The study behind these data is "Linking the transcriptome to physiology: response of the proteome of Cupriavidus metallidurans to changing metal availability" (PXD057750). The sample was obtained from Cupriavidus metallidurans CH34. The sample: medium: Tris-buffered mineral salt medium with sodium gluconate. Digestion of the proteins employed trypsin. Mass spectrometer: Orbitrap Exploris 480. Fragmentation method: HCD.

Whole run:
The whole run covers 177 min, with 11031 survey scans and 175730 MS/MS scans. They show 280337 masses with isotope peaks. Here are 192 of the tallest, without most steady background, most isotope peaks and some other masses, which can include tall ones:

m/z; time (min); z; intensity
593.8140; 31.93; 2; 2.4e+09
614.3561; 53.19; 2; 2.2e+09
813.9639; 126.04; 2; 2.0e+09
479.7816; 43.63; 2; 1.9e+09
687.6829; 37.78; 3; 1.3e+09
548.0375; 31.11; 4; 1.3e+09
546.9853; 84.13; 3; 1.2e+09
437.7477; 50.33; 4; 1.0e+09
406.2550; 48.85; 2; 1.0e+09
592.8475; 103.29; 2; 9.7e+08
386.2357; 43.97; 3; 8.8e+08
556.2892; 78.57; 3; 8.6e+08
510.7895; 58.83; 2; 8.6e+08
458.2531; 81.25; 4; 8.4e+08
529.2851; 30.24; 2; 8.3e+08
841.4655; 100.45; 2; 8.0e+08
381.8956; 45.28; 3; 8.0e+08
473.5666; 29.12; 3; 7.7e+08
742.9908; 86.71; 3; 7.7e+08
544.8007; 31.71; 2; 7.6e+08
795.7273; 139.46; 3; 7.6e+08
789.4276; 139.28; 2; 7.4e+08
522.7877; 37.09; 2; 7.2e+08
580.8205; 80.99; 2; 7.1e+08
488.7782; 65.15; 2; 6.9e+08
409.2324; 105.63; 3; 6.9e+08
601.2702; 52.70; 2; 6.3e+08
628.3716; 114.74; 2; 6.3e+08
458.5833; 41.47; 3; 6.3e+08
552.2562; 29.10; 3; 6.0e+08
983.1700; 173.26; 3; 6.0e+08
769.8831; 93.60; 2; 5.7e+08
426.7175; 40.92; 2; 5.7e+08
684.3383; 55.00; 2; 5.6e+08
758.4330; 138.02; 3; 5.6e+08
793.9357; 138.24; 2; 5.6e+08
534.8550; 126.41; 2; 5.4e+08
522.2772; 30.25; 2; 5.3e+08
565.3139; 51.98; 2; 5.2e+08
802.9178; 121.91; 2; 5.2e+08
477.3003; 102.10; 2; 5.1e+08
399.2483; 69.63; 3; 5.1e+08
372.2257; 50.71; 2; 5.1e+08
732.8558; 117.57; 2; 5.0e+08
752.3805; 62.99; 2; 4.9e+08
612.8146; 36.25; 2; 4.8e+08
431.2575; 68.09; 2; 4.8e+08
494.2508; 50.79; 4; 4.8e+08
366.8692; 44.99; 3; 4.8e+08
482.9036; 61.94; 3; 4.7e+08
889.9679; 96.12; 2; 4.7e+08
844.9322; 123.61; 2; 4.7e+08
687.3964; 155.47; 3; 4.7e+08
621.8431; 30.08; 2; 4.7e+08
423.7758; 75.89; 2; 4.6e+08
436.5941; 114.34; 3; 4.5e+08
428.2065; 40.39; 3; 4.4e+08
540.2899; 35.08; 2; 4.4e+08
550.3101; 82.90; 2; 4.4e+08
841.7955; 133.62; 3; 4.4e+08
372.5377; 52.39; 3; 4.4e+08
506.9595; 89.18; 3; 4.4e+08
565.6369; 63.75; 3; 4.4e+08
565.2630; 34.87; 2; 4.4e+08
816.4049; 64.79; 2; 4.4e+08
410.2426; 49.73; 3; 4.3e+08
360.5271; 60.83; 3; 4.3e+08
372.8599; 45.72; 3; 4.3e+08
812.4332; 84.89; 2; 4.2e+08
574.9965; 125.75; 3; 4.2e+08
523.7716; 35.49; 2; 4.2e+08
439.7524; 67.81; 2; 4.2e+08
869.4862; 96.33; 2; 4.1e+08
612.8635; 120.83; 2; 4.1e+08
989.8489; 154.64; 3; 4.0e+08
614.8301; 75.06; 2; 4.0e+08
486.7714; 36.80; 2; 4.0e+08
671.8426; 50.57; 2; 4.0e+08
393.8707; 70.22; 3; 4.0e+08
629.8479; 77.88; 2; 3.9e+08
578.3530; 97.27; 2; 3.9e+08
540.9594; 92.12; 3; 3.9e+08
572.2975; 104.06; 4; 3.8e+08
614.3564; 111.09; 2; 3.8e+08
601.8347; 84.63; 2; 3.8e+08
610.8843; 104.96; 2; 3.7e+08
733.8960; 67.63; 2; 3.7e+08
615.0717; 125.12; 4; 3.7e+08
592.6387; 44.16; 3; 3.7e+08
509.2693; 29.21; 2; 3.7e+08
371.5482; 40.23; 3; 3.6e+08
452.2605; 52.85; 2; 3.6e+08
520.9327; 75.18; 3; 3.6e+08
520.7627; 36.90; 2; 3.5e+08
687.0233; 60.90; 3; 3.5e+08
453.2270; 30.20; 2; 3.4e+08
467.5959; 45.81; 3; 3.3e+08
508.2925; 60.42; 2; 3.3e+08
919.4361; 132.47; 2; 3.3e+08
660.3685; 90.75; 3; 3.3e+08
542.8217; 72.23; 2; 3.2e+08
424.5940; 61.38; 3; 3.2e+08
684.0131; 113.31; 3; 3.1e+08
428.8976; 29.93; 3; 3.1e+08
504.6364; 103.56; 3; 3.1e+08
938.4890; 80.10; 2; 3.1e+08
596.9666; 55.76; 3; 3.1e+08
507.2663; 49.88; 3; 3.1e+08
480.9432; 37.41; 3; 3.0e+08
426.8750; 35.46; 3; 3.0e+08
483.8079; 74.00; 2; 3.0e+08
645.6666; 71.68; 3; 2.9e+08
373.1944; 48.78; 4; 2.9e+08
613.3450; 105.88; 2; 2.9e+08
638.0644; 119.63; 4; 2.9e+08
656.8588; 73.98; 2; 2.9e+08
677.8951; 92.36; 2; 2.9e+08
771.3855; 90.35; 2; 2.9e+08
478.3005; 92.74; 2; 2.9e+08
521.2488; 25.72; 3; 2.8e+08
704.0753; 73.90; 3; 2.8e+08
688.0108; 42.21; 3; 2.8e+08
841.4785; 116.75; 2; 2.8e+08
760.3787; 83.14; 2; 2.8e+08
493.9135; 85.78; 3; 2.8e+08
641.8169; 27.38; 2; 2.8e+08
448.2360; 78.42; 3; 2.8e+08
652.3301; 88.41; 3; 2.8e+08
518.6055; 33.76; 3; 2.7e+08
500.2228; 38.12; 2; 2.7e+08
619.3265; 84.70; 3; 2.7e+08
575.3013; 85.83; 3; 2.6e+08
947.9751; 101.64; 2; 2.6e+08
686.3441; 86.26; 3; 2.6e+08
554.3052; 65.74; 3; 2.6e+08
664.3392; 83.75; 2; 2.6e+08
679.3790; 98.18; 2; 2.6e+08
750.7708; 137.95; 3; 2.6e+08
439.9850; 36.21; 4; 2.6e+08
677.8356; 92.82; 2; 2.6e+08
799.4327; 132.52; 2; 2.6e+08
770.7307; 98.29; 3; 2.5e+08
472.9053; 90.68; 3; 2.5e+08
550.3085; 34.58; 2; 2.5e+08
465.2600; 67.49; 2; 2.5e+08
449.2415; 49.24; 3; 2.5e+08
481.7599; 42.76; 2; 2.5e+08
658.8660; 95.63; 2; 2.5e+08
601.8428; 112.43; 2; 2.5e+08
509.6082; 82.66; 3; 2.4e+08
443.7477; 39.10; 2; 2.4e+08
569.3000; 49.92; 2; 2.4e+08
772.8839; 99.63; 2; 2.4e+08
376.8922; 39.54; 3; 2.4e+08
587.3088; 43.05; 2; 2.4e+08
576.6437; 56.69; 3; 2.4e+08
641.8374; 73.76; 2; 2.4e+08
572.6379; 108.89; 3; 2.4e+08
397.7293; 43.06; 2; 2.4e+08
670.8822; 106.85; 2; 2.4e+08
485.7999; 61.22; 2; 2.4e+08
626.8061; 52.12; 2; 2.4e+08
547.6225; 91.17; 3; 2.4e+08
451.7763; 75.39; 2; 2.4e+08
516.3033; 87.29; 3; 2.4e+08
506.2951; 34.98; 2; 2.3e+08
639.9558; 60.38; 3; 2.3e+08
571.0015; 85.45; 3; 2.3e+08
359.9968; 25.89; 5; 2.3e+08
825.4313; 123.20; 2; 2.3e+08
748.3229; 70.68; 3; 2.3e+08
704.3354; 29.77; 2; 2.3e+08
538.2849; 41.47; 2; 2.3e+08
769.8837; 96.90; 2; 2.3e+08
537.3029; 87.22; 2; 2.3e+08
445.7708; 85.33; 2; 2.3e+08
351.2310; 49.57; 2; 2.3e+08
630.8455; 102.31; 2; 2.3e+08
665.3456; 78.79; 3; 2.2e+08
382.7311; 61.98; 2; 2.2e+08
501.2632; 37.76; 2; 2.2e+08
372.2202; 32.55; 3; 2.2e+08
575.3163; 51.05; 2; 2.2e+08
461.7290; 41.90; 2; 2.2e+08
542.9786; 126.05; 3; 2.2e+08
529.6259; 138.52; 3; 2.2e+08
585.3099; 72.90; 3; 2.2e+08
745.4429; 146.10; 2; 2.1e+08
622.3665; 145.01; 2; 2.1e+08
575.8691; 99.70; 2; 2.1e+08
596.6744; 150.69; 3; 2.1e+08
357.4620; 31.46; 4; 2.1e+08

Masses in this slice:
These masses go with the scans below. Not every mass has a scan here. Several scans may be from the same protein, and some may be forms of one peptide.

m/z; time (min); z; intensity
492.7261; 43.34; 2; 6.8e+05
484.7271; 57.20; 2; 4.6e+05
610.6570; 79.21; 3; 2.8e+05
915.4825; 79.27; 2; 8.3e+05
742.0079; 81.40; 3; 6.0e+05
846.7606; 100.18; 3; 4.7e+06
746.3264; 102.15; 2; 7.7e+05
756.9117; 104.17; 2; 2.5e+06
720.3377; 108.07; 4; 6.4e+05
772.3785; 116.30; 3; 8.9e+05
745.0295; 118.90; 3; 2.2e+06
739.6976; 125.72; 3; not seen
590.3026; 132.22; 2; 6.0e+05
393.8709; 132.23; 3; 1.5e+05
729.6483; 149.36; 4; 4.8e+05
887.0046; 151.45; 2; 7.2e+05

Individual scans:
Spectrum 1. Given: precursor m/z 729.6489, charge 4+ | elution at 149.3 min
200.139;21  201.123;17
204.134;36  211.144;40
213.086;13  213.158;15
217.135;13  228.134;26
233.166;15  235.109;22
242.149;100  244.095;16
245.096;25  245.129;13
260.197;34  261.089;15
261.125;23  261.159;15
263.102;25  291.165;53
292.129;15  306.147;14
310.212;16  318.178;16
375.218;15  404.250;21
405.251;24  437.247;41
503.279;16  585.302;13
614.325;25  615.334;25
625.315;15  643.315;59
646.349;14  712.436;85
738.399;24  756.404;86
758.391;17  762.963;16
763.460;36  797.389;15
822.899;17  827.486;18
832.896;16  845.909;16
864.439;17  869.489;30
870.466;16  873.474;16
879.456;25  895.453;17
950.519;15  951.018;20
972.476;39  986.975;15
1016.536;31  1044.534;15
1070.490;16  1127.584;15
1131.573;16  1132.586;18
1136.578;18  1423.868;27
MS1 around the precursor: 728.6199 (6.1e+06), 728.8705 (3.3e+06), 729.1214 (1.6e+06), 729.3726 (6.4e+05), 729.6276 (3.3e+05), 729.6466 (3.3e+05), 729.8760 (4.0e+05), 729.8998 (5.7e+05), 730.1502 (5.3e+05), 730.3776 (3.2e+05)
Ranked matches:
  HTGISFLLFDMETPGVSTRPIVLISGK, 90%
Assignments:
m/z 756.404: b7
m/z 712.436: y14++
m/z 643.315: b6
m/z 291.165: y3
m/z 204.134: y2
m/z 869.489: b8
m/z 1423.868: y14
m/z 738.399: b7-H2O
m/z 404.250: y4
m/z 951.018: y18++ isotope
m/z 827.486: y16++
m/z 1132.586: b10 isotope
m/z 864.439: b16-H2O++
m/z 310.212: int(PIV)
m/z 762.963: y15++
m/z 1131.573: b10
m/z 625.315: b6-H2O
m/z 950.519: y18++

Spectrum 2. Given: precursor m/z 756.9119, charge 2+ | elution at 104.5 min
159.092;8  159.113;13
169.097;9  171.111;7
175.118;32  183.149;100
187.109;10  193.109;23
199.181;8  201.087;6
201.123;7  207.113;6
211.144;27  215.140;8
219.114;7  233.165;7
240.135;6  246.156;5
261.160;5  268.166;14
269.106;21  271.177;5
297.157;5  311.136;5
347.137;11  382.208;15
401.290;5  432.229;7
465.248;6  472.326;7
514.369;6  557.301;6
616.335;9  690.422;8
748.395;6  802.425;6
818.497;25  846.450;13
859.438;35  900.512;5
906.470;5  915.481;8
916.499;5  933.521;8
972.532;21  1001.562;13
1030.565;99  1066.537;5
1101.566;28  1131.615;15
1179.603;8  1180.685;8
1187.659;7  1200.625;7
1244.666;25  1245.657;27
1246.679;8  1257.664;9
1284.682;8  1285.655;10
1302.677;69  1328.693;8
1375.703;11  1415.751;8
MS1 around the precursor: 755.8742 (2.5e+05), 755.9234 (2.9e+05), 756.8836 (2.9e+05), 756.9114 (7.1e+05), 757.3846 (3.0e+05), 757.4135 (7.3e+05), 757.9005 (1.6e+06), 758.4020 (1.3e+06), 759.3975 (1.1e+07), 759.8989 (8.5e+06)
Ranked matches:
  PIGNTPDQFAALIR, 99%
Assignments:
m/z 183.149: a2
m/z 1030.565: y9
m/z 1302.677: y12
m/z 175.118: y1
m/z 1245.657: y11
m/z 211.144: b2
m/z 818.497: y7
m/z 1131.615: y10
m/z 382.208: b4
m/z 268.166: b3
m/z 1285.655: y12-NH3
m/z 1284.682: y12-H2O
m/z 1415.751: y13
m/z 933.521: y8
m/z 690.422: y6
m/z 219.114: int(FA)
m/z 171.111: int(IG)
m/z 472.326: y4
m/z 465.248: b5-H2O
m/z 557.301: y10-H2O++
m/z 748.395: parent-NH3++
m/z 271.177: y2-NH3
m/z 401.290: y3
m/z 916.499: y8-NH3

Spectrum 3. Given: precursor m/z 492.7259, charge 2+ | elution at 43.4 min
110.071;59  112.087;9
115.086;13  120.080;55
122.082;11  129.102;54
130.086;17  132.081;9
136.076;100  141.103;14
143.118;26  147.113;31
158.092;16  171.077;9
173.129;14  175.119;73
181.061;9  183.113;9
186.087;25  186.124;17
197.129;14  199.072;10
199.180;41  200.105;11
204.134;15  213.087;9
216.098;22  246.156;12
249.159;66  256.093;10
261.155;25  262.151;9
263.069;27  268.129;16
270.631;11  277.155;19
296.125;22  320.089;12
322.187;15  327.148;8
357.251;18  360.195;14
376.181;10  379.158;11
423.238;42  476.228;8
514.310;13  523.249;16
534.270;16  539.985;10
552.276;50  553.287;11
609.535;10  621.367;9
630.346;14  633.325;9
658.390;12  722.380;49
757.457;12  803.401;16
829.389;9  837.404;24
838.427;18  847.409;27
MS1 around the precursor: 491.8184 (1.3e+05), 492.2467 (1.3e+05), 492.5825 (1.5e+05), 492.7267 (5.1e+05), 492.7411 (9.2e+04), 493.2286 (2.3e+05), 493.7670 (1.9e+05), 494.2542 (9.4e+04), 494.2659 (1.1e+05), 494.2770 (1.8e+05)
Ranked matches:
  M(ox)DGLETFR, 99%
Assignments:
m/z 175.119: y1
m/z 120.080: F immonium
m/z 552.276: y4
m/z 722.380: y6
m/z 423.238: y3
m/z 263.069: b2
m/z 837.404: y7
m/z 534.270: y4-H2O
m/z 158.092: y1-NH3
m/z 268.129: y4-NH3++
m/z 322.187: y2
m/z 320.089: b3
m/z 256.093: b3-CH4SO
m/z 199.072: b2-CH4SO
m/z 112.087: R-NH3 immonium

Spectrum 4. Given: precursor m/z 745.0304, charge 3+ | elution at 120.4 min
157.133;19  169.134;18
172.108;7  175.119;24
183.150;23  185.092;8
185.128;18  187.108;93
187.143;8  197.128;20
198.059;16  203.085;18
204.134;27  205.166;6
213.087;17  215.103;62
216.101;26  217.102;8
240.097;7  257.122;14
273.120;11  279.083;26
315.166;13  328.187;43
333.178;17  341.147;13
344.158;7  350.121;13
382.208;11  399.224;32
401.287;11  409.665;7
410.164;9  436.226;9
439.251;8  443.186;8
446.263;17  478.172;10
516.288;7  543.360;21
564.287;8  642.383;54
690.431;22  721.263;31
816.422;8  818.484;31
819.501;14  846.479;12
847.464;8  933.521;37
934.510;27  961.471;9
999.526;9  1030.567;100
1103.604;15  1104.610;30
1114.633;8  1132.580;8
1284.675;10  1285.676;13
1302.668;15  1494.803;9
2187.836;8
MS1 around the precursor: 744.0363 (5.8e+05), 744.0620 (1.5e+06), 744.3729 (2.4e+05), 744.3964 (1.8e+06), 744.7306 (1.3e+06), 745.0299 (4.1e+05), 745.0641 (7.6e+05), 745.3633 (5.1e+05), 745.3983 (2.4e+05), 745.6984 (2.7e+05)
Compared with scan 2, this peptide measures about 720.26 Da heavier. Recurring here: scan 2's y1, y3, y6, y7, y8, y9 and y12.
Ranked matches:
  M(ox)MAQGADPIGNTPDQFAALIR, 55%
  MM(ox)AQGADPIGNTPDQFAALIR, 45%
Same sequence; the site is what is uncertain.
Assignments (top candidate):
m/z 1030.567: y9
m/z 933.521: y8
m/z 818.484: y7
m/z 721.263: b7
m/z 279.083: b2
m/z 175.119: y1
m/z 690.431: y6
m/z 543.360: y5
m/z 1302.668: y12
m/z 257.122: int(AQG)
m/z 341.147: int(PDQ)
m/z 350.121: b3
m/z 1285.676: y12-H2O isotope
m/z 382.208: int(PIGN)
m/z 273.120: int(GNT)
m/z 401.287: y3
m/z 478.172: b4
m/z 1284.675: y12-H2O
m/z 1494.803: y14-H2O

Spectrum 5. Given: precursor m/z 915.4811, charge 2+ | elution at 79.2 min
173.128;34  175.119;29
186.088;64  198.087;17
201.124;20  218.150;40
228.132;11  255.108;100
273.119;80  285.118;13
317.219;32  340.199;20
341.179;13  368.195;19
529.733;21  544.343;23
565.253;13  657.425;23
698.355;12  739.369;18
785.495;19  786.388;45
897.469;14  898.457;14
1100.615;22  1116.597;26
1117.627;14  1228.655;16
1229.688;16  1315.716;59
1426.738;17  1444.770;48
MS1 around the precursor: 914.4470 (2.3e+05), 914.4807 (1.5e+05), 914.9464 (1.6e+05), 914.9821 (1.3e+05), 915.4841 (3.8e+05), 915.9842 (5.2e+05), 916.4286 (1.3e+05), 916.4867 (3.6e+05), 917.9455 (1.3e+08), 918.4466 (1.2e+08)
Ranked matches:
  ANSIEGGTSEVQLNIVAK, 99%
Assignments:
m/z 255.108: b3-H2O
m/z 273.119: b3
m/z 186.088: b2
m/z 1315.716: y13
m/z 1444.770: y14
m/z 218.150: y2
m/z 317.219: y3
m/z 544.343: y5
m/z 657.425: y6
m/z 1100.615: y10
m/z 201.124: y2-NH3
m/z 785.495: y7
m/z 368.195: b4-H2O
m/z 1426.738: y14-H2O
m/z 228.132: int(VQ)

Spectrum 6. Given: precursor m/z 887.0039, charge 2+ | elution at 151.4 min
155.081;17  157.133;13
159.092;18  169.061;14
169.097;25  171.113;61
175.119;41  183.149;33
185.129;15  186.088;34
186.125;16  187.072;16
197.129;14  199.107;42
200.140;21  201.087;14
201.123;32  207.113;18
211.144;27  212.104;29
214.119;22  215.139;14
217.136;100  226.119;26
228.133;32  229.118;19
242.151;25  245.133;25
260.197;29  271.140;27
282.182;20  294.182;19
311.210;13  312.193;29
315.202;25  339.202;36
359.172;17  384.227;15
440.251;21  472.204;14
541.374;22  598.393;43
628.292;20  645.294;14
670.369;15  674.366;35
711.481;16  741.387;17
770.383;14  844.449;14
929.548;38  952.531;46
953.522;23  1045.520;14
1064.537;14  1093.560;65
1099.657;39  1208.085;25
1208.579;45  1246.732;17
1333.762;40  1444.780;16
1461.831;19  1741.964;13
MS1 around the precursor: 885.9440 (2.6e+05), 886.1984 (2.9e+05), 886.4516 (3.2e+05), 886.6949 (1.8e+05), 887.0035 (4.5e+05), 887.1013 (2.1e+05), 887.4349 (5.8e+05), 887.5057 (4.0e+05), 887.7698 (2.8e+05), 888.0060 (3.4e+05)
Ranked matches:
  TPLQSFGISMLGPALLK, 99%
Assignments:
m/z 171.113: a2
m/z 598.393: y6
m/z 199.107: b2
m/z 1333.762: y13
m/z 1099.657: y11
m/z 929.548: y9
m/z 339.202: int(PLQ)
m/z 312.193: b3
m/z 260.197: y2
m/z 226.119: int(GPA)
m/z 541.374: y5
m/z 440.251: b4
m/z 282.182: int(PAL)
m/z 1461.831: y14
m/z 294.182: b3-H2O
m/z 1246.732: y12
m/z 711.481: y7
m/z 1444.780: y14-NH3
m/z 1045.520: b10-NH3
m/z 844.449: b8

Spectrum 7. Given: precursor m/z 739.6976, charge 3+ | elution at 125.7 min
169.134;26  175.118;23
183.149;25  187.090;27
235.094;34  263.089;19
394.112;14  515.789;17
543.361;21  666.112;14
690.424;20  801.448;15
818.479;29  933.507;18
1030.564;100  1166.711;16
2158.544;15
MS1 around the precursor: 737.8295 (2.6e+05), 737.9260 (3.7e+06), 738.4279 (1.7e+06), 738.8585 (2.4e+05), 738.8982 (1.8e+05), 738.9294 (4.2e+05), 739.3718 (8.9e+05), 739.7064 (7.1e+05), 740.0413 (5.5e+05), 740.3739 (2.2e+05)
Against scan 2, this peptide measures about 704.26 Da heavier. Recurring here: that scan's y1, y6, y7, y8 and y9.
Ranked matches:
  MMAQGADPIGNTPDQFAALIR, 90%
Assignments:
m/z 1030.564: y9
m/z 235.094: a2
m/z 818.479: y7
m/z 175.118: y1
m/z 543.361: y5
m/z 690.424: y6
m/z 263.089: b2
m/z 933.507: y8
m/z 515.789: y9++
m/z 801.448: y7-NH3

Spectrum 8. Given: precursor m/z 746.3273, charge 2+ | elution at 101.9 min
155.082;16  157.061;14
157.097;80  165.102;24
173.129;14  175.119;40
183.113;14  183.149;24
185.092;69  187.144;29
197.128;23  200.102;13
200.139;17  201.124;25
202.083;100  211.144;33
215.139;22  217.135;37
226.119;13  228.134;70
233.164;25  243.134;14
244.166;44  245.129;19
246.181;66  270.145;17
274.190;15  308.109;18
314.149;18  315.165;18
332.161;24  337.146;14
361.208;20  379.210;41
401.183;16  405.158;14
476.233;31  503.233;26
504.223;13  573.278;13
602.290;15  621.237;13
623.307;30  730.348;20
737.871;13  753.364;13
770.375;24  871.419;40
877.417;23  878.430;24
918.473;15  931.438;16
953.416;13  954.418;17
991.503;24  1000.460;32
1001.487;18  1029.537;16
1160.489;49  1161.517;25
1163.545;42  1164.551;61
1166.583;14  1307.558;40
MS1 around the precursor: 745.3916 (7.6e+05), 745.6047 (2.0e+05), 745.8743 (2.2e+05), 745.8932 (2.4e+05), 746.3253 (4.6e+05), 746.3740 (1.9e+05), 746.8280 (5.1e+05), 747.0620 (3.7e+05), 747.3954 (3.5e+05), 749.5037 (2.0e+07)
Ranked matches:
  SPFC(cam)ETFFDDVK, 99%
Assignments:
m/z 157.097: a2
m/z 185.092: b2
m/z 246.181: y2
m/z 1160.489: y9
m/z 871.419: y7
m/z 1307.558: y10
m/z 1000.460: y8
m/z 476.233: y4
m/z 623.307: y5
m/z 332.161: b3
m/z 770.375: y6
m/z 361.208: y3
m/z 314.149: b3-H2O
m/z 405.158: int(PFC(cam))
m/z 621.237: b5

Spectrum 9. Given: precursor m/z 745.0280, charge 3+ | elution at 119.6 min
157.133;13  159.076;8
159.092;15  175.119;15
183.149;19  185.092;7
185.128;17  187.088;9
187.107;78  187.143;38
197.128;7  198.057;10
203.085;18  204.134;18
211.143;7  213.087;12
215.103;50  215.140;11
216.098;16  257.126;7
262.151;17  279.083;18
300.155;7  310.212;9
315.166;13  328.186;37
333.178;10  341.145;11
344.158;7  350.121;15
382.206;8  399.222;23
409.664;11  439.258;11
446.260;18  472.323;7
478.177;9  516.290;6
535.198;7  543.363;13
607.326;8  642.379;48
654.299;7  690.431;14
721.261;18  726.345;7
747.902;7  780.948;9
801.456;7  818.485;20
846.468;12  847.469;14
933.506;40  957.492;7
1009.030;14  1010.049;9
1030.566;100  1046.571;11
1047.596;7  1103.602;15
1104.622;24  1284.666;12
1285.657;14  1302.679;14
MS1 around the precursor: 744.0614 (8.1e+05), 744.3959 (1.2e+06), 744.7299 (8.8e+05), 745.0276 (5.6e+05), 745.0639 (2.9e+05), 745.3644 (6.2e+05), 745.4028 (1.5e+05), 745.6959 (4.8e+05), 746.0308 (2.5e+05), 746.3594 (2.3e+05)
Against scan 7, the neutral mass is about 15.99 Da heavier. The peaks in common include scan 7's y1, y5, y6, y7, y8 and y9. Shifted by that mass: scan 7's b2 to 279.083.
Ranked matches:
  MM(ox)AQGADPIGNTPDQFAALIR, 55%
  M(ox)MAQGADPIGNTPDQFAALIR, 45%
Same sequence; the site is what is uncertain.
Assignments (top candidate):
m/z 1030.566: y9
m/z 933.506: y8
m/z 818.485: y7
m/z 721.261: b7
m/z 279.083: b2
m/z 175.119: y1
m/z 350.121: b3
m/z 1302.679: y12
m/z 1285.657: y12-NH3
m/z 690.431: y6
m/z 543.363: y5
m/z 1284.666: y12-H2O
m/z 341.145: int(PDQ)
m/z 478.177: b4
m/z 382.206: int(PIGN)
m/z 801.456: y7-NH3
m/z 747.902: y14-H2O++
m/z 472.323: y4
m/z 257.126: int(AQG)
m/z 535.198: b5

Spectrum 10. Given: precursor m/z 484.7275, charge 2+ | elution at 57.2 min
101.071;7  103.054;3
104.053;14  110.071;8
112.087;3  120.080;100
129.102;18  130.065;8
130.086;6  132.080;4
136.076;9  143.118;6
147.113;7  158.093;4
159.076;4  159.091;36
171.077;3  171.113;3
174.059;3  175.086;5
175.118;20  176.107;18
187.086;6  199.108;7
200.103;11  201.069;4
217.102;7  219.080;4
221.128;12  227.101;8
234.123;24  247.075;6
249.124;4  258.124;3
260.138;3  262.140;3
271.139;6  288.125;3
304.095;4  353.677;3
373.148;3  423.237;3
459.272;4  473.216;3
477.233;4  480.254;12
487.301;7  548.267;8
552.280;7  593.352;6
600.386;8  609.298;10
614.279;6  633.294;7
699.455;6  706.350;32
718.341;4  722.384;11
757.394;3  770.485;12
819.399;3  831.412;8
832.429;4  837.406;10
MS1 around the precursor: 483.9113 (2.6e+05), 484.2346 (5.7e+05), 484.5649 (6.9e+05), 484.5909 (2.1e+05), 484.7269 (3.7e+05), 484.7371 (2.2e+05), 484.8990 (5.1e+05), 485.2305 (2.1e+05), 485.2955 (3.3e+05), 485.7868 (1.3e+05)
Compared with scan 3, the neutral mass is about 16.00 Da lighter. Recurring here: scan 3's y1, y3, y4, y6 and y7. Shifted by that mass: scan 3's b2 to 247.075, b3 to 304.095.
Ranked matches:
  MDGLETFR, 99%
Assignments:
m/z 120.080: F immonium
m/z 175.118: y1
m/z 104.053: M immonium
m/z 722.384: y6
m/z 837.406: y7
m/z 552.280: y4
m/z 247.075: b2
m/z 219.080: a2
m/z 158.093: y1-NH3
m/z 304.095: b3
m/z 423.237: y3
m/z 112.087: R-NH3 immonium
m/z 819.399: y7-H2O
Another precursor seems to contribute: AQAVLAAIGR [z=2] - b2 200.103, b3 271.139, y5 487.301, y6 600.386, y7 699.455, y8 770.485

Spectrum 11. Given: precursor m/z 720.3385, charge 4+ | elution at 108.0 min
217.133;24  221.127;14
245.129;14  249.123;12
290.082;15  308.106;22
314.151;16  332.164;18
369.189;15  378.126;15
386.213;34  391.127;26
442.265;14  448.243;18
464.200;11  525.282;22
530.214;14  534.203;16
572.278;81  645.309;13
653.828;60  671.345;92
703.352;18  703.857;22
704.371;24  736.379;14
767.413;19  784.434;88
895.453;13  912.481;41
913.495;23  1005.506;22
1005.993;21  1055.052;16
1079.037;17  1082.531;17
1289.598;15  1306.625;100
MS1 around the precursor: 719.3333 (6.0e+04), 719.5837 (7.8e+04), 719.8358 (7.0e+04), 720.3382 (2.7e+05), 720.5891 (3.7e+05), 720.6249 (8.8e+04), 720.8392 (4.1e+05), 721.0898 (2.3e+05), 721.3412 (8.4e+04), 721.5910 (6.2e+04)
Ranked matches:
  SPFC(cam)ETFFDDVKVPC(cam)HQLVGEPNR, 99%
Assignments:
m/z 1306.625: y11
m/z 671.345: y6
m/z 784.434: y7
m/z 572.278: y5
m/z 653.828: y11++
m/z 912.481: y8
m/z 386.213: y3
m/z 391.127: int(C(cam)ET)
m/z 217.133: int(PF-CO)
m/z 703.857: y12++ isotope
m/z 525.282: y9++
m/z 1005.506: y17++
m/z 308.106: int(FC(cam))
m/z 767.413: y13++
m/z 332.164: b3
m/z 703.352: y12++
m/z 448.243: y8-NH3++
m/z 1079.037: y18++
m/z 534.203: int(PFC(cam)E)
m/z 314.151: b3-H2O
m/z 290.082: int(C(cam)E)
m/z 369.189: y3-NH3
m/z 1289.598: y11-NH3
m/z 442.265: int(DVKV)
m/z 245.129: int(PF)
m/z 645.309: y11-NH3++
m/z 895.453: y8-NH3
m/z 249.123: y4-H2O++

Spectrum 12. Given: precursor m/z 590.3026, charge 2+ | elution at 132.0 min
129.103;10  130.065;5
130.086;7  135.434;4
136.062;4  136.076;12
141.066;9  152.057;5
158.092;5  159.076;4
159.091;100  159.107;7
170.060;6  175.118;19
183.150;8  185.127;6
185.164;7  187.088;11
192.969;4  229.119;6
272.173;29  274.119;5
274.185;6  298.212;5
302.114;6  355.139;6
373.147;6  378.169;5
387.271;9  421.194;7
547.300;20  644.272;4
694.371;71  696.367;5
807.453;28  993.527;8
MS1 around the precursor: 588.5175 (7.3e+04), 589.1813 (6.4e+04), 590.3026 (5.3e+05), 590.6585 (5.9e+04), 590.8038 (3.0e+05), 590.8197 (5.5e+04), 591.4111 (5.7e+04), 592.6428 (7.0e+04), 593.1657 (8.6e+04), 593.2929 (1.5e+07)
Ranked matches:
  ADWIFC(cam)LVR, 99%
Assignments:
m/z 159.091: W immonium
m/z 694.371: y5
m/z 807.453: y6
m/z 547.300: y4
m/z 175.118: y1
m/z 387.271: y3
m/z 993.527: y7
m/z 373.147: b3
m/z 355.139: b3-H2O
m/z 274.185: y2
m/z 302.114: int(DW)
m/z 274.119: int(C(cam)L)
m/z 158.092: y1-NH3
m/z 159.076: a2

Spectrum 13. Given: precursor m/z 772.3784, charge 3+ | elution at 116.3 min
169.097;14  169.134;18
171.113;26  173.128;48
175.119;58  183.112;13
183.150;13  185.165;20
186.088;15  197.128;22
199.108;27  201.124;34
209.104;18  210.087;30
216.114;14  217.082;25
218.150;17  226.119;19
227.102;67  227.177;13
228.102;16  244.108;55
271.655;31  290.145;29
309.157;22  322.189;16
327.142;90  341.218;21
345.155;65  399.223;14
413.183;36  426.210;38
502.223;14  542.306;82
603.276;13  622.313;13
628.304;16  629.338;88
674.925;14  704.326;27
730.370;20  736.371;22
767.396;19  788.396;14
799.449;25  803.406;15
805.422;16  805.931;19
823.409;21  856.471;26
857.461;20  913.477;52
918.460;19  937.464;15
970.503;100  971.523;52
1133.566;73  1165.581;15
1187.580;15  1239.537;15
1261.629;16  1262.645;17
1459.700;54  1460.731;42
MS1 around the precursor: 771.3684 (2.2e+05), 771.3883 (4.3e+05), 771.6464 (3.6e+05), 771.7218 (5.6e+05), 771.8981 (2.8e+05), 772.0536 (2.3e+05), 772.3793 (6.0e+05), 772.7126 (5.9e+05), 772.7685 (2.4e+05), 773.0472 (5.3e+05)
Ranked matches:
  GWTVPEWPTQYGGGGLSPAQAR, 99%
Assignments:
m/z 970.503: y11
m/z 327.142: b3-H2O
m/z 629.338: y6
m/z 542.306: y5
m/z 1133.566: y12
m/z 227.102: int(PE)
m/z 345.155: b3
m/z 175.119: y1
m/z 244.108: b2
m/z 1459.700: y15
m/z 913.477: y10
m/z 173.128: int(TV-CO)
m/z 426.210: b4-H2O
m/z 413.183: int(PEW)
m/z 201.124: int(TV)
m/z 271.655: y5++
m/z 199.108: int(PT)
m/z 856.471: y9
m/z 171.113: int(GL)
m/z 799.449: y8
m/z 197.128: int(VP)
m/z 823.409: y16++
m/z 730.370: y15++
m/z 169.134: int(VP-CO)
m/z 1261.629: y13
m/z 169.097: int(PA)
m/z 216.114: a2
m/z 622.313: y13-H2O++
m/z 183.112: int(TV-H2O)
Another precursor seems to contribute: AHLIDADLSIDFAQVTTPDDR [z=3] - b2 209.104, y2 290.145, b3 322.189, y4 502.223, y5 603.276, y6 704.326

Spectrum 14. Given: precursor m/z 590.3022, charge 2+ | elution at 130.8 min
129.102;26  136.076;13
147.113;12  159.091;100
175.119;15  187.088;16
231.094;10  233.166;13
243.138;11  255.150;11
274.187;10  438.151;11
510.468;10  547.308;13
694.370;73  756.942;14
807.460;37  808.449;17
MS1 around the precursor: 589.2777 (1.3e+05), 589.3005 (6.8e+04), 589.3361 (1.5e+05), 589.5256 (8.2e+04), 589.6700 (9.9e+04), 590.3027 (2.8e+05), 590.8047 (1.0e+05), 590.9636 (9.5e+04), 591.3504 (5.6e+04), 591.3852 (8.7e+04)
The same precursor as scan 12. Recurring here: that scan's y1, y2, y4, y5 and y6.
Ranked matches:
  ADWIFC(cam)LVR, 99%
Assignments:
m/z 159.091: W immonium
m/z 694.370: y5
m/z 807.460: y6
m/z 175.119: y1
m/z 547.308: y4
m/z 274.187: y2

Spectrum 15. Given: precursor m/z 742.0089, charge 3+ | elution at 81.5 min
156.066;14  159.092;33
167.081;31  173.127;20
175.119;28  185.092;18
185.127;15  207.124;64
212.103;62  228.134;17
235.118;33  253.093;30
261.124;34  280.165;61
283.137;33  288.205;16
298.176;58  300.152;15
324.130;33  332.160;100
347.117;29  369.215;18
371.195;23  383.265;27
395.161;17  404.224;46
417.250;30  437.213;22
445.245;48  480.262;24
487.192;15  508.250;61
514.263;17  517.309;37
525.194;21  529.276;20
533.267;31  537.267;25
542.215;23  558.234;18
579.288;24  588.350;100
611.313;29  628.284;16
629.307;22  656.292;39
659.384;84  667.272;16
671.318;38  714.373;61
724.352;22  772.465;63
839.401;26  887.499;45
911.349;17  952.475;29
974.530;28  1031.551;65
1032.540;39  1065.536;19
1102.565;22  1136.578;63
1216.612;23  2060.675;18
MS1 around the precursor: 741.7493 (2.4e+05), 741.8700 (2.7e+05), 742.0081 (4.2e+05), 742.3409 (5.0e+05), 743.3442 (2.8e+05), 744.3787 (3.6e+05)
Ranked matches:
  WC(cam)QGYSEPNAGSDLAALQTR, 99%
Assignments:
m/z 588.350: y5
m/z 659.384: y6
m/z 1031.551: y10
m/z 772.465: y7
m/z 404.224: y3
m/z 887.499: y8
m/z 517.309: y4
m/z 159.092: W immonium
m/z 347.117: b2
m/z 175.119: y1
m/z 974.530: y9
m/z 1216.612: y12
m/z 371.195: int(DLAA)
m/z 1102.565: y11
m/z 911.349: b7

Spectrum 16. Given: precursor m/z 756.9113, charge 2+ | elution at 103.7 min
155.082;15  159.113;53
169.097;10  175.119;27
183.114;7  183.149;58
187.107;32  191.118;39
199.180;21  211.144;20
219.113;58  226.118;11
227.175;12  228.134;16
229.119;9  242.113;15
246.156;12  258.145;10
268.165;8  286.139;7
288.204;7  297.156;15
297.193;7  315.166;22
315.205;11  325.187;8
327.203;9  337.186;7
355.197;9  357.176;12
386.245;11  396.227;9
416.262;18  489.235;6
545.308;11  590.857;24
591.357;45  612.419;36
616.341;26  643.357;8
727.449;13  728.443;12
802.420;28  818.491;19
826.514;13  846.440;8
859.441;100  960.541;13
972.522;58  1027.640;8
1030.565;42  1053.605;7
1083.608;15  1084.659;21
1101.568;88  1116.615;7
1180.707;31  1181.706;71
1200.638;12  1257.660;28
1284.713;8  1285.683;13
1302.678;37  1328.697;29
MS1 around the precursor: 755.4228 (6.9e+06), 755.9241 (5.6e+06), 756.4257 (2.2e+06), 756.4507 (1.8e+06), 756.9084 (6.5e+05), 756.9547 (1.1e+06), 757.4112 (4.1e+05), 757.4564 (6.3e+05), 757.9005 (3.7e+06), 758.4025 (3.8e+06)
The same precursor as scan 2. Recurring here: scan 2's b2, b3, y1, y7, y9 and y12.
Ranked matches:
  PIGNTPDQFAALIR, 80%
Assignments:
m/z 183.149: a2
m/z 1030.565: y9
m/z 1302.678: y12
m/z 175.119: y1
m/z 211.144: b2
m/z 818.491: y7
m/z 268.165: b3
m/z 288.204: y2

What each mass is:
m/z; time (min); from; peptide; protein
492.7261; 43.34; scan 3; M(ox)DGLETFR; Acyl-CoA dehydrogenase protein (Q1LEJ0)
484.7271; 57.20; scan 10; MDGLETFR; Acyl-CoA dehydrogenase protein (Q1LEJ0)
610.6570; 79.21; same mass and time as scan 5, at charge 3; ANSIEGGTSEVQLNIVAK; Acyl-CoA dehydrogenase protein (Q1LEJ0)
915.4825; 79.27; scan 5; ANSIEGGTSEVQLNIVAK; Acyl-CoA dehydrogenase protein (Q1LEJ0)
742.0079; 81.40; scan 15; WC(cam)QGYSEPNAGSDLAALQTR; Acyl-CoA dehydrogenase protein (Q1LEJ0)
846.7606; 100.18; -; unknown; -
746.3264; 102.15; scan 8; SPFC(cam)ETFFDDVK; Acyl-CoA dehydrogenase protein (Q1LEJ0)
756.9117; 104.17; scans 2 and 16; PIGNTPDQFAALIR; bug
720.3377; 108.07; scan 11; SPFC(cam)ETFFDDVKVPC(cam)HQLVGEPNR; Acyl-CoA dehydrogenase protein (Q1LEJ0)
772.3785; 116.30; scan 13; GWTVPEWPTQYGGGGLSPAQAR; Acyl-CoA dehydrogenase protein (Q1LEJ0)
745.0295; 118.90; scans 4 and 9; MM(ox)AQGADPIGNTPDQFAALIR (site uncertain); bug
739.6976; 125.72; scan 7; MMAQGADPIGNTPDQFAALIR; bug
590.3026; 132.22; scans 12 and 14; ADWIFC(cam)LVR; Acyl-CoA dehydrogenase protein (Q1LEJ0)
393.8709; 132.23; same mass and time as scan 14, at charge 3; ADWIFC(cam)LVR; Acyl-CoA dehydrogenase protein (Q1LEJ0)
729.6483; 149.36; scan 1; HTGISFLLFDMETPGVSTRPIVLISGK; Acyl-CoA dehydrogenase protein (Q1LEJ0)
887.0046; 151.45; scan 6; TPLQSFGISMLGPALLK; Acyl-CoA dehydrogenase protein (Q1LEJ0)

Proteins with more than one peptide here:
- Scans 1, 3, 5, 6, 8, 10, 11, 12, 13, 14 and 15: 9 peptides of Acyl-CoA dehydrogenase protein (Rmet_4574, Q1LEJ0). These scans cover residues 1-8, 58-79, 92-108, 129-148, 171-179, 187-237 and 369-386 of its 394 residues.
- Scans 2, 4, 7 and 9: 2 peptides of Extra-cytoplasmic Solute Receptor protein (bug, Q1LIK9). These scans cover residues 295-315 of its 333 residues. Scan 16 may belong here too.